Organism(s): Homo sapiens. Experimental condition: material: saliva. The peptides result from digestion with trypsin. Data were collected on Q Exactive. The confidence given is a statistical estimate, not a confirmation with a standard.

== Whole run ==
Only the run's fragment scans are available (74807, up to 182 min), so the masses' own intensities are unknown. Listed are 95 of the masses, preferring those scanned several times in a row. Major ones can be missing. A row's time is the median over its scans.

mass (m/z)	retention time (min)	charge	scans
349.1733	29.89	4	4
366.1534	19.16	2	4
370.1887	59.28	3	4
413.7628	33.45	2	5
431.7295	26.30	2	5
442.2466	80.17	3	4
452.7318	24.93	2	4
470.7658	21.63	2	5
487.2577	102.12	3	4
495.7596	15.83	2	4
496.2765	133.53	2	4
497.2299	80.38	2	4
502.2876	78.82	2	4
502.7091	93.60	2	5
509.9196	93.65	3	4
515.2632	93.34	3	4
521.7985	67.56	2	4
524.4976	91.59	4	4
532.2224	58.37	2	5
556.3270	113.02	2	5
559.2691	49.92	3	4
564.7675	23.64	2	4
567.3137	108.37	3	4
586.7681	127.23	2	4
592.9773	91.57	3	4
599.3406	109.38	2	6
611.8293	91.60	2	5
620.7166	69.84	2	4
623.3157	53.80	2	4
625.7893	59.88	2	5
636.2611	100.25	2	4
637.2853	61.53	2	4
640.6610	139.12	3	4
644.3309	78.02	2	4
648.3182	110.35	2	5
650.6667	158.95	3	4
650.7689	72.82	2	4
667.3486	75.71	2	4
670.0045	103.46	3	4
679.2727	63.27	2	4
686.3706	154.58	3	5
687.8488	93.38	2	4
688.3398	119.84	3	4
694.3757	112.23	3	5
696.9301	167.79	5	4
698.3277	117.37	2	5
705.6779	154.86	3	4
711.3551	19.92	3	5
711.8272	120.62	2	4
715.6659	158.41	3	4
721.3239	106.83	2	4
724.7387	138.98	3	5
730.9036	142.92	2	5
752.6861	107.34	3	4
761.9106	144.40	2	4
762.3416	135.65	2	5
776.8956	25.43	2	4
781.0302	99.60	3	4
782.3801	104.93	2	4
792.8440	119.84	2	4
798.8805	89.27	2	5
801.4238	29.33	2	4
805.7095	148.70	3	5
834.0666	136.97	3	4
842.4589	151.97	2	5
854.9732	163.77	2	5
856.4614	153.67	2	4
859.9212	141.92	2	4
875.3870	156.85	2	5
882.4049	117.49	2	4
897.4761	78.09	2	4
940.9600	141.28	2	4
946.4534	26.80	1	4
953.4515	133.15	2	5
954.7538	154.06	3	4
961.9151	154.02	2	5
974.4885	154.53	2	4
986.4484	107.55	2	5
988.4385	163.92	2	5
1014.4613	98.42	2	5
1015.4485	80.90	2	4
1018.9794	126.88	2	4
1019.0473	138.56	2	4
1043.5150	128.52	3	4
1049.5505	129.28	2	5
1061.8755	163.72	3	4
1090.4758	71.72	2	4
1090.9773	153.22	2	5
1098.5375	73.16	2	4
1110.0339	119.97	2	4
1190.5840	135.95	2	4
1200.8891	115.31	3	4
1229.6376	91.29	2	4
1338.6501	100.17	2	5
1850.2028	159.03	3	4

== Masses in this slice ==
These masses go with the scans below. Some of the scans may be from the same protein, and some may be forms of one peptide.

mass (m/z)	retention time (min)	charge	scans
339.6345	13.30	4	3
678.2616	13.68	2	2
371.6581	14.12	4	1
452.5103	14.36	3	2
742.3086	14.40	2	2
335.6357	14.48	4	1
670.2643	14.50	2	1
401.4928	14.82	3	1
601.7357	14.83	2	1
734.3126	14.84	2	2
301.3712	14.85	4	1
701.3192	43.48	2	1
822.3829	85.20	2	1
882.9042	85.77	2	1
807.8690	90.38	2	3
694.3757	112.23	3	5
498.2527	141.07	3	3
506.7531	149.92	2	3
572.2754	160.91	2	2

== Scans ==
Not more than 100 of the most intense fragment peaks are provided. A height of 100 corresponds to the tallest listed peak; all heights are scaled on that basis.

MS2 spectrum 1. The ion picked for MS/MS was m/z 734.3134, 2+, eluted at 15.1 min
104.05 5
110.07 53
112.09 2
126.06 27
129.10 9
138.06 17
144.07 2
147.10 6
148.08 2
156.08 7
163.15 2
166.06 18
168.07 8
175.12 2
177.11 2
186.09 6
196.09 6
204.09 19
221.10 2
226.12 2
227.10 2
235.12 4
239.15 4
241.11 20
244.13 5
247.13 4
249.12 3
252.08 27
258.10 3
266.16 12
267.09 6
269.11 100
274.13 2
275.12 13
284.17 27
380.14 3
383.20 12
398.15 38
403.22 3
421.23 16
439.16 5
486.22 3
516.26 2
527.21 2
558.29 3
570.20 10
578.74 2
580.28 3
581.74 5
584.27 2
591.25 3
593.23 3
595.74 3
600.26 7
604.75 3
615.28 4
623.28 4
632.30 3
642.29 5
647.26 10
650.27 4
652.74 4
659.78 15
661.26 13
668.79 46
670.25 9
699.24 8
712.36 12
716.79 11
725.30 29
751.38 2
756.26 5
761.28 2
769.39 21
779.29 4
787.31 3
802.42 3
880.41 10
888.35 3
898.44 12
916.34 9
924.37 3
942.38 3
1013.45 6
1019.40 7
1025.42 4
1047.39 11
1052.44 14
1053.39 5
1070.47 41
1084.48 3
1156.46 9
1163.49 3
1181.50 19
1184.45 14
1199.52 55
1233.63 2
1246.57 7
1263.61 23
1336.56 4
Likeliest peptide: MHEGDEGPGHHHK, 0.99
Protein: Protein S100-A9 (S100A9, P06702)
Matched peaks: 104.05 -> M immonium, 110.07 -> H immonium, 129.10 -> y1-H2O, 241.11 -> a2, 247.13 -> internal-HH-CO, 269.11 -> b2, 275.12 -> internal-HH, 284.17 -> y2, 380.14 -> b3-H2O, 398.15 -> b3, 403.22 -> y3-H2O, 421.23 -> y3, 439.16 -> internal-HEGD, 558.29 -> y4, 570.20 -> b5, 591.25 -> y11-H2O(2+), 600.26 -> y11(2+), 659.78 -> y12-H2O(2+), 661.26 -> b12(2+), 668.79 -> y12(2+), 699.24 -> b6, 712.36 -> y6, 725.30 -> p-H2O(2+), 756.26 -> b7, 769.39 -> y7, 880.41 -> y8-H2O, 898.44 -> y8, 1013.45 -> y9, 1019.40 -> a10, 1047.39 -> b10, 1070.47 -> y10, 1156.46 -> a11, 1181.50 -> y11-H2O, 1184.45 -> b11, 1199.52 -> y11, 1336.56 -> y12

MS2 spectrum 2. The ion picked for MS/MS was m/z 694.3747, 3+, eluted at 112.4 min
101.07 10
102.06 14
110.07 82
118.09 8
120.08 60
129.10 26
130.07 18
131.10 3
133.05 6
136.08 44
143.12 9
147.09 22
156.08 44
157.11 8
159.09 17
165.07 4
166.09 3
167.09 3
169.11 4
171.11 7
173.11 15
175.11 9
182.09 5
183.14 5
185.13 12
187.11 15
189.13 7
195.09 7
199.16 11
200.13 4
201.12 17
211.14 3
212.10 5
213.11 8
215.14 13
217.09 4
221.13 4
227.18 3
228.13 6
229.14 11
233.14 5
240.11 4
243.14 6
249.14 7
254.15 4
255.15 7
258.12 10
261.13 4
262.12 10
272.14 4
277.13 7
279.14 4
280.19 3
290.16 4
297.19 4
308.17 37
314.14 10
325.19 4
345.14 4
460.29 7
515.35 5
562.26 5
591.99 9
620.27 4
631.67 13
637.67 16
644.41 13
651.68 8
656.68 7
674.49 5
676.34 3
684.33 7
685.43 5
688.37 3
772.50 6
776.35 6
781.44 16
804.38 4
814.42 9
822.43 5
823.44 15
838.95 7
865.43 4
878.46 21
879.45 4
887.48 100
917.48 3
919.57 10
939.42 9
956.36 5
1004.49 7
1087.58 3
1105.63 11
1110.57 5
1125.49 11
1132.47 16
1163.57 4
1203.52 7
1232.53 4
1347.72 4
Likeliest peptide: LGHPDTLNQGEFKELVRK, 0.99
Protein: Protein S100-A9 (S100A9, P06702)
Matched peaks: 101.07 -> Q immonium, 102.06 -> E immonium, 110.07 -> H immonium, 120.08 -> F immonium, 143.12 -> a2, 171.11 -> b2, 290.16 -> b3-H2O, 308.17 -> b3, 460.29 -> y7(2+), 591.99 -> y15(3+), 637.67 -> y16(3+), 644.41 -> y5, 656.68 -> y17(3+), 688.37 -> p-H2O(3+), 772.50 -> y6, 781.44 -> y13(2+), 838.95 -> y14(2+), 878.46 -> y15-H2O(2+), 887.48 -> y15(2+), 919.57 -> y7, 1105.63 -> y9, 1347.72 -> y11

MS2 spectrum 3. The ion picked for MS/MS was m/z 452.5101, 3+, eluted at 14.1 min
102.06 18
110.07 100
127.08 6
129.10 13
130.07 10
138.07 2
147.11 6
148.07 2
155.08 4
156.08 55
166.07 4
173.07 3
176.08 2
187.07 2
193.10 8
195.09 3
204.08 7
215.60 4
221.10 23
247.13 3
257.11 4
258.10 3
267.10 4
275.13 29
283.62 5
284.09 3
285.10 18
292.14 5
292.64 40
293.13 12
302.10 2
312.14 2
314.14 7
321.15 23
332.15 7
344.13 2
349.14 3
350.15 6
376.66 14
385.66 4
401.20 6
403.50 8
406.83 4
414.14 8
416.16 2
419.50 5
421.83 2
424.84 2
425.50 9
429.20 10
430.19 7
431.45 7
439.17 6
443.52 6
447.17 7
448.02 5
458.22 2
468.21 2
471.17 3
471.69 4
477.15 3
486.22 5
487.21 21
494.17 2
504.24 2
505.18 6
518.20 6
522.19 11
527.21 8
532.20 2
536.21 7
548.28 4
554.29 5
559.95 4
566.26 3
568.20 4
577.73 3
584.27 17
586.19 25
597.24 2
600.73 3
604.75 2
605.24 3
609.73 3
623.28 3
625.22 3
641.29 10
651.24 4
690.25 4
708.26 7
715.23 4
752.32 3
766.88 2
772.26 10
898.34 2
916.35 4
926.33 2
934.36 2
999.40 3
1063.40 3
Likeliest peptide: M[Oxidation]HEGDEGPGHHH, 0.99
Protein: Protein S100-A9 (S100A9, P06702)
Matched peaks: 102.06 -> E immonium, 110.07 -> H immonium, 138.07 -> y1-H2O, 155.08 -> internal-GP, 156.08 -> y1, 187.07 -> internal-EG, 195.09 -> internal-GH, 215.60 -> y3(2+), 221.10 -> b2-CH4SO, 257.11 -> a2, 275.13 -> y2-H2O, 284.09 -> internal-EGD-H2O, 285.10 -> b2, 292.14 -> internal-PGH, 292.64 -> y5(2+), 293.13 -> y2, 302.10 -> internal-EGD, 321.15 -> y6(2+), 332.15 -> internal-GHH, 350.15 -> b3-CH4SO, 376.66 -> y7-H2O(2+), 403.50 -> y11(3+), 414.14 -> b3, 429.20 -> internal-PGHH, 430.19 -> y3, 471.17 -> b4, 471.69 -> y9(2+), 487.21 -> y4, 522.19 -> b5-CH4SO, 527.21 -> y10-H2O(2+), 532.20 -> b10(2+), 536.21 -> y10(2+), 584.27 -> y5, 586.19 -> b5, 600.73 -> b11(2+), 604.75 -> y11(2+), 605.24 -> y11(2+) 13C, 641.29 -> y6, 651.24 -> b6-CH4SO, 708.26 -> b7-CH4SO, 715.23 -> b6, 752.32 -> y7-H2O, 772.26 -> b7, 898.34 -> a9, 926.33 -> b9, 999.40 -> b10-CH4SO, 1063.40 -> b10

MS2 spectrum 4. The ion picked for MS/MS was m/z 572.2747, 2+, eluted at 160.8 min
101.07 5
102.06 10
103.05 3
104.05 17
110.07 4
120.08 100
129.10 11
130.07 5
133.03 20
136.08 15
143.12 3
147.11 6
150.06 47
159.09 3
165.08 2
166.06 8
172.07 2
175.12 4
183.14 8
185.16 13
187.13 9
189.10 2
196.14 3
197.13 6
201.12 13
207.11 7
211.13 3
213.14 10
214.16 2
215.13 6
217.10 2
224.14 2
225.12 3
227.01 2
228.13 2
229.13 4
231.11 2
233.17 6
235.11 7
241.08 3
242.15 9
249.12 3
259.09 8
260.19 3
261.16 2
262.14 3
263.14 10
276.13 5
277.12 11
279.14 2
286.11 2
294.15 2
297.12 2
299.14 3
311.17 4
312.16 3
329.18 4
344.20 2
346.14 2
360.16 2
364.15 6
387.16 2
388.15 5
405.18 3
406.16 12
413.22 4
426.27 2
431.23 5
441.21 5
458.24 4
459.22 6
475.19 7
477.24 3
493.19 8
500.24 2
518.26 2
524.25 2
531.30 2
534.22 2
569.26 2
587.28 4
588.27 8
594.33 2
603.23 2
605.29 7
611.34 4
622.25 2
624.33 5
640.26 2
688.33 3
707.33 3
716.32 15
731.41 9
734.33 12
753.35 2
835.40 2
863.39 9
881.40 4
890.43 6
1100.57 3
Likeliest peptide: QLSFEEFIM, 0.99
Protein: Protein S100-A9 (S100A9, P06702)
Matched peaks: 101.07 -> a1, 102.06 -> E immonium, 104.05 -> M immonium, 120.08 -> F immonium, 150.06 -> y1, 201.12 -> internal-LS, 224.14 -> b2-H2O, 225.12 -> b2-NH3, 242.15 -> b2, 249.12 -> internal-FE-CO, 259.09 -> internal-EE, 263.14 -> y2, 277.12 -> internal-FE, 311.17 -> b3-H2O, 312.16 -> b3-NH3, 329.18 -> b3, 346.14 -> internal-SFE-H2O, 364.15 -> internal-SFE, 406.16 -> internal-FEE, 458.24 -> b4-H2O, 459.22 -> b4-NH3, 477.24 -> internal-LSFE, 493.19 -> internal-SFEE, 587.28 -> b5-H2O, 588.27 -> b5-NH3, 605.29 -> b5, 716.32 -> b6-H2O, 734.33 -> b6, 863.39 -> b7-H2O, 881.40 -> b7

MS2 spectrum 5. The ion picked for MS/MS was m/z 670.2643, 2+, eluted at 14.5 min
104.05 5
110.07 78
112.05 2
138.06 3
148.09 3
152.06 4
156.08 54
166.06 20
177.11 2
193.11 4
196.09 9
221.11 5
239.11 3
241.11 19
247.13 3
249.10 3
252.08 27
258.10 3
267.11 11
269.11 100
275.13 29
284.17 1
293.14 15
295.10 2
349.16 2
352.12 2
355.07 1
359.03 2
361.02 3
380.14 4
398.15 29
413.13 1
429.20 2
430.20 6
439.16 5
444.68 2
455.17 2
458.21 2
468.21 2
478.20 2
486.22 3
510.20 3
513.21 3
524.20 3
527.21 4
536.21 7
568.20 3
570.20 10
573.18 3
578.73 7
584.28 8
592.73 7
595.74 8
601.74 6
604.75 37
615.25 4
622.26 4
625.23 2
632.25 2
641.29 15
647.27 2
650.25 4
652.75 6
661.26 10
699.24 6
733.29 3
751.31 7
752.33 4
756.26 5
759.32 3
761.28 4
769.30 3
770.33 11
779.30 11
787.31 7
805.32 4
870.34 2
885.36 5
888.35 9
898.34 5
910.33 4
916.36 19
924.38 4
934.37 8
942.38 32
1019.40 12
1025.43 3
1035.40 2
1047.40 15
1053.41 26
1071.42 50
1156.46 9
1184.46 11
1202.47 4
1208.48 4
Against scan 3, this peptide measures about 15.99 Da lighter. Recurring here: scan 3's y1, y2, y3, y5, y6, y10(2+) and y11(2+). Shifted by that mass: scan 3's b2 to 269.11, b3 to 398.15, b4 to 455.17, b5 to 570.20, b6 to 699.24.
Likeliest peptide: MHEGDEGPGHHH, 0.99
Protein: Protein S100-A9 (S100A9, P06702)
Matched peaks: 104.05 -> M immonium, 110.07 -> H immonium, 138.06 -> y1-H2O, 156.08 -> y1, 239.11 -> internal-HE-CO, 241.11 -> a2, 249.10 -> internal-HE-H2O, 267.11 -> internal-HE, 269.11 -> b2, 275.13 -> y2-H2O, 293.14 -> y2, 349.16 -> internal-GPGH, 380.14 -> b3-H2O, 398.15 -> b3, 429.20 -> internal-PGHH, 430.20 -> y3, 439.16 -> internal-HEGD, 455.17 -> b4, 524.20 -> b10(2+), 527.21 -> y10-H2O(2+), 536.21 -> y10(2+), 570.20 -> b5, 584.28 -> y5, 592.73 -> b11(2+), 595.74 -> y11-H2O(2+), 604.75 -> y11(2+), 641.29 -> y6, 661.26 -> p-H2O(2+), 699.24 -> b6, 752.33 -> y7-H2O, 756.26 -> b7, 770.33 -> y7, 885.36 -> y8, 910.33 -> b9, 924.38 -> y9-H2O, 942.38 -> y9, 1019.40 -> a10, 1047.40 -> b10, 1053.41 -> y10-H2O, 1071.42 -> y10, 1156.46 -> a11, 1184.46 -> b11, 1208.48 -> y11

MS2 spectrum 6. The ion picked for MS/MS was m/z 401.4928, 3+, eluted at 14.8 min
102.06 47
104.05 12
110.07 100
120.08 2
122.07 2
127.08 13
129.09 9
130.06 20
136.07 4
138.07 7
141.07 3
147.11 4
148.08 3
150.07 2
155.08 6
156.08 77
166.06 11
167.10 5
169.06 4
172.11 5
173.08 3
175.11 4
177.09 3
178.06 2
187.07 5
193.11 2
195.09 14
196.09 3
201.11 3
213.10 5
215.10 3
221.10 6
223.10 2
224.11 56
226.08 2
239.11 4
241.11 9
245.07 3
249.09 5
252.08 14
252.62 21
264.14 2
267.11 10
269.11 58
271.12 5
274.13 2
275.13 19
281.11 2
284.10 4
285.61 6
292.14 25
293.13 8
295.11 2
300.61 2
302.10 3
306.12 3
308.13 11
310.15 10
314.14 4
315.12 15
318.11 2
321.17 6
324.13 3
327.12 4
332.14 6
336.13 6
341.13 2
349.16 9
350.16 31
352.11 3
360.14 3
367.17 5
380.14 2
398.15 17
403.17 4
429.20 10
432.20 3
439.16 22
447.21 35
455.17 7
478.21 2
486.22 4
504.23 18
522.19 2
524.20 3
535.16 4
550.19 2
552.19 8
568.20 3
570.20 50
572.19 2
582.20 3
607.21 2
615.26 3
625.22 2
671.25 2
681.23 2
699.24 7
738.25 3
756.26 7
Compared with scan 5, this peptide measures about 137.06 Da lighter. Shared peaks include scan 5's b3, b4, b5, b6, b7, b10(2+), y1 and y2. Shifted by that mass: that scan's y5 to 447.21 (y4 here), y6 to 504.23 (y5 here).
Likeliest peptide: MHEGDEGPGHH, 0.99
Protein: Protein S100-A9 (S100A9, P06702)
Matched peaks: 102.06 -> E immonium, 104.05 -> M immonium, 110.07 -> H immonium, 138.07 -> y1-H2O, 155.08 -> internal-GP, 156.08 -> y1, 195.09 -> internal-GH, 224.11 -> y4(2+), 241.11 -> a2, 252.62 -> y5(2+), 267.11 -> internal-HE, 269.11 -> b2, 275.13 -> y2-H2O, 285.61 -> b5(2+), 292.14 -> internal-PGH, 293.13 -> y2, 302.10 -> internal-EGD, 306.12 -> internal-HEG-H2O, 308.13 -> y6-H2O(2+), 324.13 -> internal-HEG, 349.16 -> internal-GPGH, 350.16 -> y3, 380.14 -> b3-H2O, 398.15 -> b3, 403.17 -> y8(2+), 429.20 -> y4-H2O, 439.16 -> internal-HEGD, 447.21 -> y4, 455.17 -> b4, 504.23 -> y5, 524.20 -> b10(2+), 552.19 -> b5-H2O, 570.20 -> b5, 615.26 -> y6-H2O, 671.25 -> a6, 681.23 -> b6-H2O, 699.24 -> b6, 738.25 -> b7-H2O, 756.26 -> b7

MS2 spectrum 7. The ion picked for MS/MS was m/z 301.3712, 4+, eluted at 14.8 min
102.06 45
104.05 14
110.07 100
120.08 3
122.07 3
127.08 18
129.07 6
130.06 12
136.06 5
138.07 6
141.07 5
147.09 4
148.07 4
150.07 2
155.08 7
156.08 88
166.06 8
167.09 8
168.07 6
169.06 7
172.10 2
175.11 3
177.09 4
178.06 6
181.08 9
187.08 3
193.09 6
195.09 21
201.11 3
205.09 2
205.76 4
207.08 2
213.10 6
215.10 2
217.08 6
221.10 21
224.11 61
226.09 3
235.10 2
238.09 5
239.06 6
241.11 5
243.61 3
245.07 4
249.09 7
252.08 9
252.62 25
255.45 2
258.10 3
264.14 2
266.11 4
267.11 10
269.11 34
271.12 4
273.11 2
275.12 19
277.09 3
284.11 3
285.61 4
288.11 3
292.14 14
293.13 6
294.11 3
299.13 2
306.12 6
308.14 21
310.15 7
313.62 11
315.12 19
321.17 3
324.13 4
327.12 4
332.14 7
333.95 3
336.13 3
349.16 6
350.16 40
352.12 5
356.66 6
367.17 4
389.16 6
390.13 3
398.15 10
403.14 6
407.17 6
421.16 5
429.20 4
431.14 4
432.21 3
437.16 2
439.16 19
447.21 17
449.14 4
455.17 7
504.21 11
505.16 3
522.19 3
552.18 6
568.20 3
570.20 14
Same neutral mass as scan 6, at another charge and at about the same time. The peaks in common include scan 6's b4, b5, y1, y2, y3, y4, y4(2+) and y5(2+).
Likeliest peptide: MHEGDEGPGHH, 0.99
Protein: Protein S100-A9 (S100A9, P06702)
Matched peaks: 102.06 -> E immonium, 104.05 -> M immonium, 110.07 -> H immonium, 138.07 -> y1-H2O, 156.08 -> y1, 195.09 -> internal-GH, 224.11 -> y4(2+), 241.11 -> a2, 252.62 -> y5(2+), 267.11 -> internal-HE, 269.11 -> b2, 275.12 -> y2-H2O, 292.14 -> internal-PGH, 293.13 -> y2, 306.12 -> internal-HEG-H2O, 308.14 -> y6-H2O(2+), 324.13 -> internal-HEG, 332.14 -> y3-H2O, 349.16 -> internal-GPGH, 350.16 -> y3, 398.15 -> b3, 429.20 -> y4-H2O, 437.16 -> b4-H2O, 439.16 -> internal-HEGD, 447.21 -> y4, 455.17 -> b4, 552.18 -> b5-H2O, 570.20 -> b5

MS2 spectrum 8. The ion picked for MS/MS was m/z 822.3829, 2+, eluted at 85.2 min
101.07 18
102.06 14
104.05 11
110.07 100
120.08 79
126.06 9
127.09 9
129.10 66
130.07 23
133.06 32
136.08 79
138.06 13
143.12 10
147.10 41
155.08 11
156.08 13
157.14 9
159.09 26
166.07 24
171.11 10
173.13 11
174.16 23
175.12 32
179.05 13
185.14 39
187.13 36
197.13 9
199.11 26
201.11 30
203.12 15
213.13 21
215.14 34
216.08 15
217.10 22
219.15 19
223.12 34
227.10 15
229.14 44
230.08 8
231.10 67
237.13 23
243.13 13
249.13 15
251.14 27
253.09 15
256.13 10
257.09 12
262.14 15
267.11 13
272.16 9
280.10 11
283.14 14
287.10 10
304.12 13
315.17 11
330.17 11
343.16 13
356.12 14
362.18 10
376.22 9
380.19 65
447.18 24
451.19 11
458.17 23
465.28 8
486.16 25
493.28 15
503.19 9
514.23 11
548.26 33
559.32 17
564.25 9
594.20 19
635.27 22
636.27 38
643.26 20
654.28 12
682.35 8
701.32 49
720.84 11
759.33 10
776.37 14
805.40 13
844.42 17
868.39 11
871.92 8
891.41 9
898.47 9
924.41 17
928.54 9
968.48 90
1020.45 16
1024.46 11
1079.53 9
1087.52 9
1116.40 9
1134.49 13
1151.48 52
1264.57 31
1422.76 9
Likeliest peptide: IEHIMEDLDTNADK, 0.99
Protein: Protein S100-A9 (S100A9, P06702)
Matched peaks: 102.06 -> E immonium, 104.05 -> M immonium, 110.07 -> H immonium, 215.14 -> a2, 243.13 -> b2, 262.14 -> y2, 315.17 -> y3-H2O, 330.17 -> internal-LDT, 362.18 -> b3-H2O, 380.19 -> b3, 465.28 -> a4, 493.28 -> b4, 701.32 -> y12(2+), 776.37 -> y7, 868.39 -> b7, 891.41 -> y8, 1020.45 -> y9, 1151.48 -> y10, 1264.57 -> y11

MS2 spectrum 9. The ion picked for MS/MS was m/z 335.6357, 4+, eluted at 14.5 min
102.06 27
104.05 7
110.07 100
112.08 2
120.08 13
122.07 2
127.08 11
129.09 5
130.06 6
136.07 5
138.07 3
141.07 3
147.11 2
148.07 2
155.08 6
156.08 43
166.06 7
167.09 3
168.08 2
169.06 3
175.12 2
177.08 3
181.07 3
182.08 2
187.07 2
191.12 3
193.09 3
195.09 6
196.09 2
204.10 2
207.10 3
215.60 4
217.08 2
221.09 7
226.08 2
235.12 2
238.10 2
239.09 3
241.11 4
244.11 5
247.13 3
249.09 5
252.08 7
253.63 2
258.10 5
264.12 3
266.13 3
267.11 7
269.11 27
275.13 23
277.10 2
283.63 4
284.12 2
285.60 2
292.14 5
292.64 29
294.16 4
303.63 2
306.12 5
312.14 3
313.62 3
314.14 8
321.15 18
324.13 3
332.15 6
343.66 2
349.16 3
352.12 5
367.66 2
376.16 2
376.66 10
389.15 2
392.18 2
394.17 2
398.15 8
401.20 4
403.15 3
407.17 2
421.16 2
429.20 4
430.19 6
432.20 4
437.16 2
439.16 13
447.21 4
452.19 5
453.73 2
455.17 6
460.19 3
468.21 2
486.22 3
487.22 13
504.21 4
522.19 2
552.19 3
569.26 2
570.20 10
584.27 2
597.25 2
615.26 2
The same neutral mass as scan 5, in a different charge state and at about the same time. Recurring here: scan 5's b2, b3, b4, b5, y1, y3 and y5.
Likeliest peptide: MHEGDEGPGHHH, 0.99
Protein: Protein S100-A9 (S100A9, P06702)
Matched peaks: 102.06 -> E immonium, 104.05 -> M immonium, 110.07 -> H immonium, 138.07 -> y1-H2O, 156.08 -> y1, 195.09 -> internal-GH, 215.60 -> y3(2+), 241.11 -> a2, 244.11 -> y4(2+), 267.11 -> internal-HE, 269.11 -> b2, 275.13 -> y2-H2O, 284.12 -> internal-EGP, 285.60 -> b5(2+), 292.14 -> internal-PGH, 292.64 -> y5(2+), 306.12 -> internal-HEG-H2O, 321.15 -> y6(2+), 324.13 -> internal-HEG, 332.15 -> internal-GHH, 349.16 -> internal-GPGH, 376.66 -> y7-H2O(2+), 398.15 -> b3, 429.20 -> internal-PGHH, 430.19 -> y3, 437.16 -> b4-H2O, 439.16 -> internal-HEGD, 455.17 -> b4, 487.22 -> y4, 552.19 -> b5-H2O, 570.20 -> b5, 584.27 -> y5

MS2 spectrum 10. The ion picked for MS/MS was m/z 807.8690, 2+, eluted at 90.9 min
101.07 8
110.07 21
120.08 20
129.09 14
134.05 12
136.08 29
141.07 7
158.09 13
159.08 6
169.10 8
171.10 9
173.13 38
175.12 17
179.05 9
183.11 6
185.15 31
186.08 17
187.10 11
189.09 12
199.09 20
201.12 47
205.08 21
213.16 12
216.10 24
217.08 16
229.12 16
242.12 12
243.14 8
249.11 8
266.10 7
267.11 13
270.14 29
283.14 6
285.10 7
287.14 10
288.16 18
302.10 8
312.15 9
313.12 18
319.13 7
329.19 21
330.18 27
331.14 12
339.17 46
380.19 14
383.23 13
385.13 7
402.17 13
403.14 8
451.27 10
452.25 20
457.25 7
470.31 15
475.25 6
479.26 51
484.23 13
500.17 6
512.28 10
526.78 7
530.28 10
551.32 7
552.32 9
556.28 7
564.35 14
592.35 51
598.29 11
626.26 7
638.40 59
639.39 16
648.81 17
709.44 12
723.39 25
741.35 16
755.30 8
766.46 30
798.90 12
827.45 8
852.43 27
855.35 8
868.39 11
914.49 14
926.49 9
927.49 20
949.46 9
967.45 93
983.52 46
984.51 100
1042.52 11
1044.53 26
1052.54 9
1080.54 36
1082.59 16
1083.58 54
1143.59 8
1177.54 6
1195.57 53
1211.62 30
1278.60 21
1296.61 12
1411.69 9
Likeliest peptide: VIEHIMEDLDTNAD, 0.99
Protein: Protein S100-A9 (S100A9, P06702)
Matched peaks: 110.07 -> H immonium, 134.05 -> y1, 205.08 -> y2, 213.16 -> b2, 287.14 -> internal-TNA, 302.10 -> y3-NH3, 319.13 -> y3, 380.19 -> internal-IEH, 451.27 -> a4, 479.26 -> b4, 484.23 -> b8(2+), 564.35 -> a5, 592.35 -> b5, 598.29 -> b10(2+), 648.81 -> b11(2+), 723.39 -> b6, 741.35 -> b13(2+), 852.43 -> b7, 967.45 -> b8, 1052.54 -> a9, 1080.54 -> b9, 1177.54 -> b10-H2O, 1195.57 -> b10, 1278.60 -> b11-H2O, 1296.61 -> b11

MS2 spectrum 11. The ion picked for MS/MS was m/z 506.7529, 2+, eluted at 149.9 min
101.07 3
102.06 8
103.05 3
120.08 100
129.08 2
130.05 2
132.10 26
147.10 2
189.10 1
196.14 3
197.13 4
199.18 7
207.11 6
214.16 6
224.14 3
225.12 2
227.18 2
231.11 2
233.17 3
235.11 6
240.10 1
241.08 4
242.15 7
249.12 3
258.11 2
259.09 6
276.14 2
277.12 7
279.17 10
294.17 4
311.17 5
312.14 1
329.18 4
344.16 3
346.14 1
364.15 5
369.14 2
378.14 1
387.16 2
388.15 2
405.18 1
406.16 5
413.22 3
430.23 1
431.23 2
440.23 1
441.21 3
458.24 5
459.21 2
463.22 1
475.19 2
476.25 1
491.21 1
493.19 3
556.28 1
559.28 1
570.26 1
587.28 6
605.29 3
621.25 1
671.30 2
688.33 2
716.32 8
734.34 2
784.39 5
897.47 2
Compared with scan 4, this peptide measures about 131.04 Da lighter. The peaks in common include scan 4's b2, b3, b5 and b6. Moved by the same mass: scan 4's y2 to 132.10 (y1 here).
Likeliest peptide: QLSFEEFI, 0.98
Protein: Protein S100-A9 (S100A9, P06702)
Matched peaks: 101.07 -> a1, 102.06 -> E immonium, 120.08 -> F immonium, 132.10 -> y1, 207.11 -> internal-SF-CO, 214.16 -> a2, 224.14 -> b2-H2O, 225.12 -> b2-NH3, 235.11 -> internal-SF, 241.08 -> internal-EE-H2O, 242.15 -> b2, 249.12 -> internal-FE-CO, 259.09 -> internal-EE, 277.12 -> internal-FE, 279.17 -> y2, 311.17 -> b3-H2O, 329.18 -> b3, 346.14 -> internal-SFE-H2O, 364.15 -> internal-SFE, 388.15 -> internal-FEE-H2O, 406.16 -> internal-FEE, 458.24 -> b4-H2O, 476.25 -> b4, 493.19 -> internal-SFEE, 587.28 -> b5-H2O, 605.29 -> b5, 716.32 -> b6-H2O, 734.34 -> b6

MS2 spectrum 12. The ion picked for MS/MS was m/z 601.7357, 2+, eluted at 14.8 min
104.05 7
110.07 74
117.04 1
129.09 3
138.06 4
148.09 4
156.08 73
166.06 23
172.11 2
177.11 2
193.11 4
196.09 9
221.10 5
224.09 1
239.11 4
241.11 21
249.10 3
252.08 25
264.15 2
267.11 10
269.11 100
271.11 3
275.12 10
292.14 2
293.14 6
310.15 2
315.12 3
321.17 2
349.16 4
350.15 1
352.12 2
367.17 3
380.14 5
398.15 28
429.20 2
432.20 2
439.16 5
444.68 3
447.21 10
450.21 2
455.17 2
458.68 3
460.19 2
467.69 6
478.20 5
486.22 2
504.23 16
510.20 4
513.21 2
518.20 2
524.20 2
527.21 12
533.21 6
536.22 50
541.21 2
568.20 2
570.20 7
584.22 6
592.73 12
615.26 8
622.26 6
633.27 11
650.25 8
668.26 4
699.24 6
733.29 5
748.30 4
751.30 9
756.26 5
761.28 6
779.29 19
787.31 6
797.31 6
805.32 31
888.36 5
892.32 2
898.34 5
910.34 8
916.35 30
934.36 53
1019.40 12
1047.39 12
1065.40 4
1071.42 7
Same neutral mass as scan 6, in a different charge state and at about the same time. The peaks in common include scan 6's b6, b7, b10(2+), y1, y2, y3, y4 and y5.
Likeliest peptide: MHEGDEGPGHH, 0.99
Protein: Protein S100-A9 (S100A9, P06702)
Matched peaks: 104.05 -> M immonium, 110.07 -> H immonium, 156.08 -> y1, 239.11 -> internal-HE-CO, 241.11 -> a2, 249.10 -> internal-HE-H2O, 267.11 -> internal-HE, 269.11 -> b2, 275.12 -> y2-H2O, 292.14 -> internal-PGH, 293.14 -> y2, 349.16 -> internal-GPGH, 350.15 -> y3, 380.14 -> b3-H2O, 398.15 -> b3, 429.20 -> y4-H2O, 439.16 -> internal-HEGD, 447.21 -> y4, 455.17 -> b4, 458.68 -> y9-H2O(2+), 467.69 -> y9(2+), 504.23 -> y5, 524.20 -> b10(2+), 527.21 -> y10-H2O(2+), 536.22 -> y10(2+), 570.20 -> b5, 592.73 -> p-H2O(2+), 615.26 -> y6-H2O, 633.27 -> y6, 699.24 -> b6, 748.30 -> y7, 756.26 -> b7, 787.31 -> y8-H2O, 805.32 -> y8, 892.32 -> b9-H2O, 910.34 -> b9, 916.35 -> y9-H2O, 934.36 -> y9, 1019.40 -> a10, 1047.39 -> b10, 1071.42 -> y10

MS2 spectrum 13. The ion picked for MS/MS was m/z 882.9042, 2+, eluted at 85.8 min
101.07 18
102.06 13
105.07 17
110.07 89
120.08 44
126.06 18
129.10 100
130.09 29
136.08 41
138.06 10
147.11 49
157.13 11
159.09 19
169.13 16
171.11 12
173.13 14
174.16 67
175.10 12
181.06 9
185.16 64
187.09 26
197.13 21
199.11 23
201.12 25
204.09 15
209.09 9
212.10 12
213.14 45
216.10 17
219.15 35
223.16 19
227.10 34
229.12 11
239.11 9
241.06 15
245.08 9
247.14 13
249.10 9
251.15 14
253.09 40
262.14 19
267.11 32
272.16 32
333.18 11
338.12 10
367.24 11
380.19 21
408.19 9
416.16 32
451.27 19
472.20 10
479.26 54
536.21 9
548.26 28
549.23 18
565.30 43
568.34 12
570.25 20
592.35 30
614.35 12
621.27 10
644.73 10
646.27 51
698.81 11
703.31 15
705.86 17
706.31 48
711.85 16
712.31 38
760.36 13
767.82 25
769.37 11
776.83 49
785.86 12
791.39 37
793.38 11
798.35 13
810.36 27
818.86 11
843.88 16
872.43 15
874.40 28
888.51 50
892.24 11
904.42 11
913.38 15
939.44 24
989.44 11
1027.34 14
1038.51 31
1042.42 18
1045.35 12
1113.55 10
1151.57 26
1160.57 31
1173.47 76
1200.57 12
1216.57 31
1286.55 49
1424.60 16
Likeliest peptide: VIEHIMEDLDTNADK with a sodium ion in place of a proton (+21.982 Da) (unlocalised), 0.90
Protein: Protein S100-A9 (S100A9, P06702)
Matched peaks: 102.06 -> E immonium, 110.07 -> H immonium, 129.10 -> y1-H2O, 130.09 -> y1-NH3, 147.11 -> y1, 262.14 -> y2, 333.18 -> y3, 380.19 -> internal-IEH, 451.27 -> a4, 479.26 -> b4, 548.26 -> y5, 592.35 -> b5, 703.31 -> y12-H2O(2+), 712.31 -> y12(2+), 767.82 -> y13-H2O(2+), 776.83 -> y13(2+), 798.35 -> y7, 874.40 -> p-NH3(2+), 913.38 -> y8, 1042.42 -> y9, 1173.47 -> y10, 1286.55 -> y11

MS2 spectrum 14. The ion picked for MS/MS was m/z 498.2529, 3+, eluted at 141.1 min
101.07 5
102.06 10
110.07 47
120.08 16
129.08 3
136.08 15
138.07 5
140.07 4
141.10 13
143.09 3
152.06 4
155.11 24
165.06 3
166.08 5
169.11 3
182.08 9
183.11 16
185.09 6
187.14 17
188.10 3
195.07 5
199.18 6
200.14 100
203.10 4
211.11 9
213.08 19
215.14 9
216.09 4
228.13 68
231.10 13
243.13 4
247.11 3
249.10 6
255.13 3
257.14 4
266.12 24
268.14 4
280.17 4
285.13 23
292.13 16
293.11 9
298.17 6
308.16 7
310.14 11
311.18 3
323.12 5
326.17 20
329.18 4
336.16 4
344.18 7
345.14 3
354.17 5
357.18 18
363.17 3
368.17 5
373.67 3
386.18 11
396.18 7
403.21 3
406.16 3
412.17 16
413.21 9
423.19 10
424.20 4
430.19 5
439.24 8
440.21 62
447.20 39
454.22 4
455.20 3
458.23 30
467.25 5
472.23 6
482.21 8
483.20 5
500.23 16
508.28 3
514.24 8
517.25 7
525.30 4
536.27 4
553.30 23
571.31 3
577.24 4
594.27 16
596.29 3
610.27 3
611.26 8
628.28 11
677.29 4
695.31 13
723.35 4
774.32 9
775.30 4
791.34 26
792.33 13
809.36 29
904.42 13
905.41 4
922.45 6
Likeliest peptide: NIETIINTFHQY, 0.99
Protein: Protein S100-A9 (S100A9, P06702)
Matched peaks: 101.07 -> Q immonium, 102.06 -> E immonium, 110.07 -> H immonium, 120.08 -> F immonium, 136.08 -> Y immonium, 182.08 -> y1, 200.14 -> a2, 203.10 -> internal-ET-CO, 211.11 -> b2-NH3, 228.13 -> b2, 231.10 -> internal-ET, 243.13 -> internal-IE, 257.14 -> internal-FH-CO, 266.12 -> internal-HQ, 285.13 -> internal-FH, 292.13 -> y2-H2O, 310.14 -> y2, 329.18 -> a3, 357.18 -> b3, 363.17 -> internal-NTF, 368.17 -> internal-TFH-H2O, 386.18 -> internal-TFH, 396.18 -> y6-H2O(2+), 440.21 -> b4-H2O, 447.20 -> y3, 458.23 -> b4, 500.23 -> internal-NTFH, 514.24 -> internal-TFHQ, 553.30 -> b5-H2O, 571.31 -> b5, 577.24 -> y4-NH3, 594.27 -> y4, 695.31 -> y5, 792.33 -> y6-NH3, 809.36 -> y6, 904.42 -> y7-H2O, 905.41 -> y7-NH3, 922.45 -> y7

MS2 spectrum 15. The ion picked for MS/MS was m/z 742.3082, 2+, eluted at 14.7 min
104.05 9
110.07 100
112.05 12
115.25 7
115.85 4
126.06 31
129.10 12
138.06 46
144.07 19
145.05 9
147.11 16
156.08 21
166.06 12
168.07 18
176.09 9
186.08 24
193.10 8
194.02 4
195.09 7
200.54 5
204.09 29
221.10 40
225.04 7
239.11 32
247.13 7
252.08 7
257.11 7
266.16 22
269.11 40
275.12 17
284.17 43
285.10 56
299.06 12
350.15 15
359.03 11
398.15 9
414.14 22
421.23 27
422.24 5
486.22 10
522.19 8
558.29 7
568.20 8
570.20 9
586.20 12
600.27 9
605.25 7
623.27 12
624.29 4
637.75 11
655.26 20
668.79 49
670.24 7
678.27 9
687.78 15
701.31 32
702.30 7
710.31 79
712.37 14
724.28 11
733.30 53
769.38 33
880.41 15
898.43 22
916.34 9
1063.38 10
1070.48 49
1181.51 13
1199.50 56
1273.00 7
Compared with scan 1, this peptide measures about 15.99 Da heavier. Recurring here: that scan's y4, y6, y7, y8, y10, y11, y11(2+) and y12(2+). Shifted by that mass: that scan's b2 to 285.10, b3 to 414.14, b5 to 586.20, b10 to 1063.38.
Likeliest peptide: M[Oxidation]HEGDEGPGHHHK, 0.99
Protein: Protein S100-A9 (S100A9, P06702)
Matched peaks: 104.05 -> M immonium, 110.07 -> H immonium, 129.10 -> y1-H2O, 147.11 -> y1, 195.09 -> internal-GH, 221.10 -> b2-CH4SO, 247.13 -> internal-HH-CO, 257.11 -> a2, 266.16 -> y2-H2O, 275.12 -> internal-HH, 284.17 -> y2, 285.10 -> b2, 350.15 -> b3-CH4SO, 414.14 -> b3, 421.23 -> y3, 522.19 -> b5-CH4SO, 558.29 -> y4, 586.20 -> b5, 600.27 -> y11(2+), 668.79 -> y12(2+), 710.31 -> p-CH4SO(2+), 712.37 -> y6, 733.30 -> p-H2O(2+), 769.38 -> y7, 880.41 -> y8-H2O, 898.43 -> y8, 1063.38 -> b10, 1070.48 -> y10, 1181.51 -> y11-H2O, 1199.50 -> y11

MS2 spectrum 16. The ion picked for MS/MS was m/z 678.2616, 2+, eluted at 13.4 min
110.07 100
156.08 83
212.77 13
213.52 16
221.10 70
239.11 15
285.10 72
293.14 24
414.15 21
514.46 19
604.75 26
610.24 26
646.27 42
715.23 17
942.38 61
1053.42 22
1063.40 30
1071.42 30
Same neutral mass as scan 3, at another charge. Shared peaks include that scan's b2, b3, b6, b10, y1, y2 and y11(2+).
Likeliest peptide: M[Oxidation]HEGDEGPGHHH, 0.99
Protein: Protein S100-A9 (S100A9, P06702)
Matched peaks: 110.07 -> H immonium, 156.08 -> y1, 221.10 -> b2-CH4SO, 285.10 -> b2, 293.14 -> y2, 414.15 -> b3, 604.75 -> y11(2+), 646.27 -> p-CH4SO(2+), 715.23 -> b6, 942.38 -> y9, 1053.42 -> y10-H2O, 1063.40 -> b10, 1071.42 -> y10

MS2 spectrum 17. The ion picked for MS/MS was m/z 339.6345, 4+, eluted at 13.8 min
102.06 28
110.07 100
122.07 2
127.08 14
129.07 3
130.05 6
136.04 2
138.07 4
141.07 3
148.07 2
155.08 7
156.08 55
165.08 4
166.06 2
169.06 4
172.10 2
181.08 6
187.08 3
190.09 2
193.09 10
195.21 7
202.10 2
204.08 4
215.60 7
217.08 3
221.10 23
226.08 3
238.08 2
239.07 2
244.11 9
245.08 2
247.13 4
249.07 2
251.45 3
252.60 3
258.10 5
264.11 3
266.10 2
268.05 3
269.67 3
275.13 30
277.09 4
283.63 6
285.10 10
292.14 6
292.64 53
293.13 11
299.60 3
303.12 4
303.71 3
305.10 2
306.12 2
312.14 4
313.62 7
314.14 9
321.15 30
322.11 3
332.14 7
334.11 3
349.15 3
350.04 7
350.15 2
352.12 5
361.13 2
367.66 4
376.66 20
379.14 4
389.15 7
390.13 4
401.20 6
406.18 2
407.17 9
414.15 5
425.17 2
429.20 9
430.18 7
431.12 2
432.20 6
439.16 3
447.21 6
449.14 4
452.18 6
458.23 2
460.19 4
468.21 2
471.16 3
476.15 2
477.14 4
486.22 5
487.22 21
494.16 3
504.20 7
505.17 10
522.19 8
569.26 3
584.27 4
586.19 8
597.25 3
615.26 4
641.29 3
The same neutral mass as scan 16, in a different charge state and at about the same time. Shared peaks include scan 16's b2, b3, y1 and y2.
Likeliest peptide: M[Oxidation]HEGDEGPGHHH, 0.98
Protein: Protein S100-A9 (S100A9, P06702)
Matched peaks: 102.06 -> E immonium, 110.07 -> H immonium, 138.07 -> y1-H2O, 155.08 -> internal-GP, 156.08 -> y1, 215.60 -> y3(2+), 244.11 -> y4(2+), 275.13 -> y2-H2O, 285.10 -> b2, 292.14 -> internal-PGH, 292.64 -> y5(2+), 293.13 -> y2, 321.15 -> y6(2+), 332.14 -> internal-GHH, 350.15 -> b3-CH4SO, 376.66 -> y7-H2O(2+), 407.17 -> b4-CH4SO, 414.15 -> b3, 429.20 -> internal-PGHH, 439.16 -> internal-HEGD, 471.16 -> b4, 487.22 -> y4, 522.19 -> b5-CH4SO, 584.27 -> y5, 586.19 -> b5, 641.29 -> y6

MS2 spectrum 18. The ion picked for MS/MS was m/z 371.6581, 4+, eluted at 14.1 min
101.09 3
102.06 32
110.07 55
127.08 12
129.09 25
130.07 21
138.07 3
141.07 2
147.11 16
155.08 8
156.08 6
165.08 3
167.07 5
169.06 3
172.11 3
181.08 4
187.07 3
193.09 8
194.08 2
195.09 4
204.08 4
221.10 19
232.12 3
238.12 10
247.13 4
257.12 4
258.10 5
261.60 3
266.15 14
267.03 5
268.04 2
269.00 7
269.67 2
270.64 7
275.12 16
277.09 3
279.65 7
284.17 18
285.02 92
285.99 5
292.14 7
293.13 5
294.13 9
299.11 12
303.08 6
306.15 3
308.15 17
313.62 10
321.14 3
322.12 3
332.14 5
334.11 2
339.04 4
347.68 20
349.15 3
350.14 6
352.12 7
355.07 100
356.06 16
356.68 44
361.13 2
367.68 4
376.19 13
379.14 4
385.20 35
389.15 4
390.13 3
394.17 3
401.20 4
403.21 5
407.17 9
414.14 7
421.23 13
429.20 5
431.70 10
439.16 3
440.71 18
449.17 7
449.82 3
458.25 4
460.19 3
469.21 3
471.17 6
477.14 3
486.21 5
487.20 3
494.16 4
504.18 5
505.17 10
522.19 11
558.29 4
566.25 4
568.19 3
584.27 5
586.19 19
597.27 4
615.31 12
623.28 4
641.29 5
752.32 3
Same neutral mass as scan 15, at another charge. The peaks in common include scan 15's b3, b5, y2, y3 and y4.
Likeliest peptide: M[Oxidation]HEGDEGPGHHHK, 0.98
Protein: Protein S100-A9 (S100A9, P06702)
Matched peaks: 102.06 -> E immonium, 110.07 -> H immonium, 238.12 -> y6(3+), 279.65 -> y4(2+), 284.17 -> y2, 292.14 -> internal-PGH, 308.15 -> y5(2+), 332.14 -> internal-GHH, 350.14 -> b3-CH4SO, 356.68 -> y6(2+), 385.20 -> y7(2+), 407.17 -> b4-CH4SO, 414.14 -> b3, 421.23 -> y3, 429.20 -> internal-PGHH, 439.16 -> internal-HEGD, 440.71 -> y8-H2O(2+), 469.21 -> internal-GHHH, 471.17 -> b4, 522.19 -> b5-CH4SO, 558.29 -> y4, 566.25 -> internal-PGHHH, 568.19 -> b5-H2O, 586.19 -> b5, 615.31 -> y5

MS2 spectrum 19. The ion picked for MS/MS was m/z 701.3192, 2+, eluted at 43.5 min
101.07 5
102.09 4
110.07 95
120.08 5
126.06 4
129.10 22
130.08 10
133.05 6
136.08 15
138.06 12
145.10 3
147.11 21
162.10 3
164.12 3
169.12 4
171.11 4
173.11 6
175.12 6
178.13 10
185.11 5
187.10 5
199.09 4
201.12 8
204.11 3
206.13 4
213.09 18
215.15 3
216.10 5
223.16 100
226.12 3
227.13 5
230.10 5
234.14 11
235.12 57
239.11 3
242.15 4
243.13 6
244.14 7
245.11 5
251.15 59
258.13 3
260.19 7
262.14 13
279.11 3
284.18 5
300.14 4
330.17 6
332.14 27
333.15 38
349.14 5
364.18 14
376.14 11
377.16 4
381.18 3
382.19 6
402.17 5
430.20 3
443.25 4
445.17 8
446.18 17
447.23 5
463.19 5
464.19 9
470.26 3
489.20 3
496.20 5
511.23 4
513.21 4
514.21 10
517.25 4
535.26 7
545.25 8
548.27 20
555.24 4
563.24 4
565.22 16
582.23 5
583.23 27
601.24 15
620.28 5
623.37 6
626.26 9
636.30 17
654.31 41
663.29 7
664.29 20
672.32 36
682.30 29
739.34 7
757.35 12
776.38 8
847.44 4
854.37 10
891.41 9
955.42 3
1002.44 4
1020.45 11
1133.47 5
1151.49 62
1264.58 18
Against scan 8, the neutral mass is about 242.13 Da lighter. Recurring here: that scan's y2, y7, y8, y9, y10 and y11. Moved by the same mass: scan 8's b4 to 251.15 (b2 here), b7 to 626.26 (b5 here).
Likeliest peptide: HIMEDLDTNADK, 0.99
Protein: Protein S100-A9 (S100A9, P06702)
Matched peaks: 110.07 -> H immonium, 223.16 -> a2, 251.15 -> b2, 262.14 -> y2, 330.17 -> internal-LDT, 364.18 -> b3-H2O, 382.19 -> b3, 430.20 -> y4-NH3, 489.20 -> internal-IMED, 511.23 -> b4, 548.27 -> y5, 626.26 -> b5, 663.29 -> y6, 739.34 -> b6, 776.38 -> y7, 854.37 -> b7, 891.41 -> y8, 955.42 -> b8, 1002.44 -> y9-H2O, 1020.45 -> y9, 1133.47 -> y10-H2O, 1151.49 -> y10, 1264.58 -> y11

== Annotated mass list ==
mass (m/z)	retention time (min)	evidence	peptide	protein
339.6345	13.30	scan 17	M[Oxidation]HEGDEGPGHHH	S100A9
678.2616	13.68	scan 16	M[Oxidation]HEGDEGPGHHH	S100A9
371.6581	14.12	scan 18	M[Oxidation]HEGDEGPGHHHK	S100A9
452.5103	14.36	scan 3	M[Oxidation]HEGDEGPGHHH	S100A9
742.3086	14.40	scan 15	M[Oxidation]HEGDEGPGHHHK	S100A9
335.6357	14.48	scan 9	MHEGDEGPGHHH	S100A9
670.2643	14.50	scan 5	MHEGDEGPGHHH	S100A9
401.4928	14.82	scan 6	MHEGDEGPGHH	S100A9
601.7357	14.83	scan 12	MHEGDEGPGHH	S100A9
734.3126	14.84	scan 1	MHEGDEGPGHHHK	S100A9
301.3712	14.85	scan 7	MHEGDEGPGHH	S100A9
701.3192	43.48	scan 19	HIMEDLDTNADK	S100A9
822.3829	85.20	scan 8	IEHIMEDLDTNADK	S100A9
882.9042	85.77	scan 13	VIEHIMEDLDTNADK + a sodium ion in place of a proton (+21.982 Da) (site open)	S100A9
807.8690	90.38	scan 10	VIEHIMEDLDTNAD	S100A9
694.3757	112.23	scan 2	LGHPDTLNQGEFKELVRK	S100A9
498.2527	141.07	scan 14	NIETIINTFHQY	S100A9
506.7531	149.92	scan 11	QLSFEEFI	S100A9
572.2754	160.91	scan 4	QLSFEEFIM	S100A9

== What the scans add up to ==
- Scans 1, 2, 3, 4, 5, 6, 7, 8, 9, 10, 11, 12, 13, 14, 15, 16, 17, 18 and 19: 11 peptides of Protein S100-A9 (S100A9, P06702). These scans cover residues 11-22, 26-43, 58-81 and 94-106 of its 114 residues.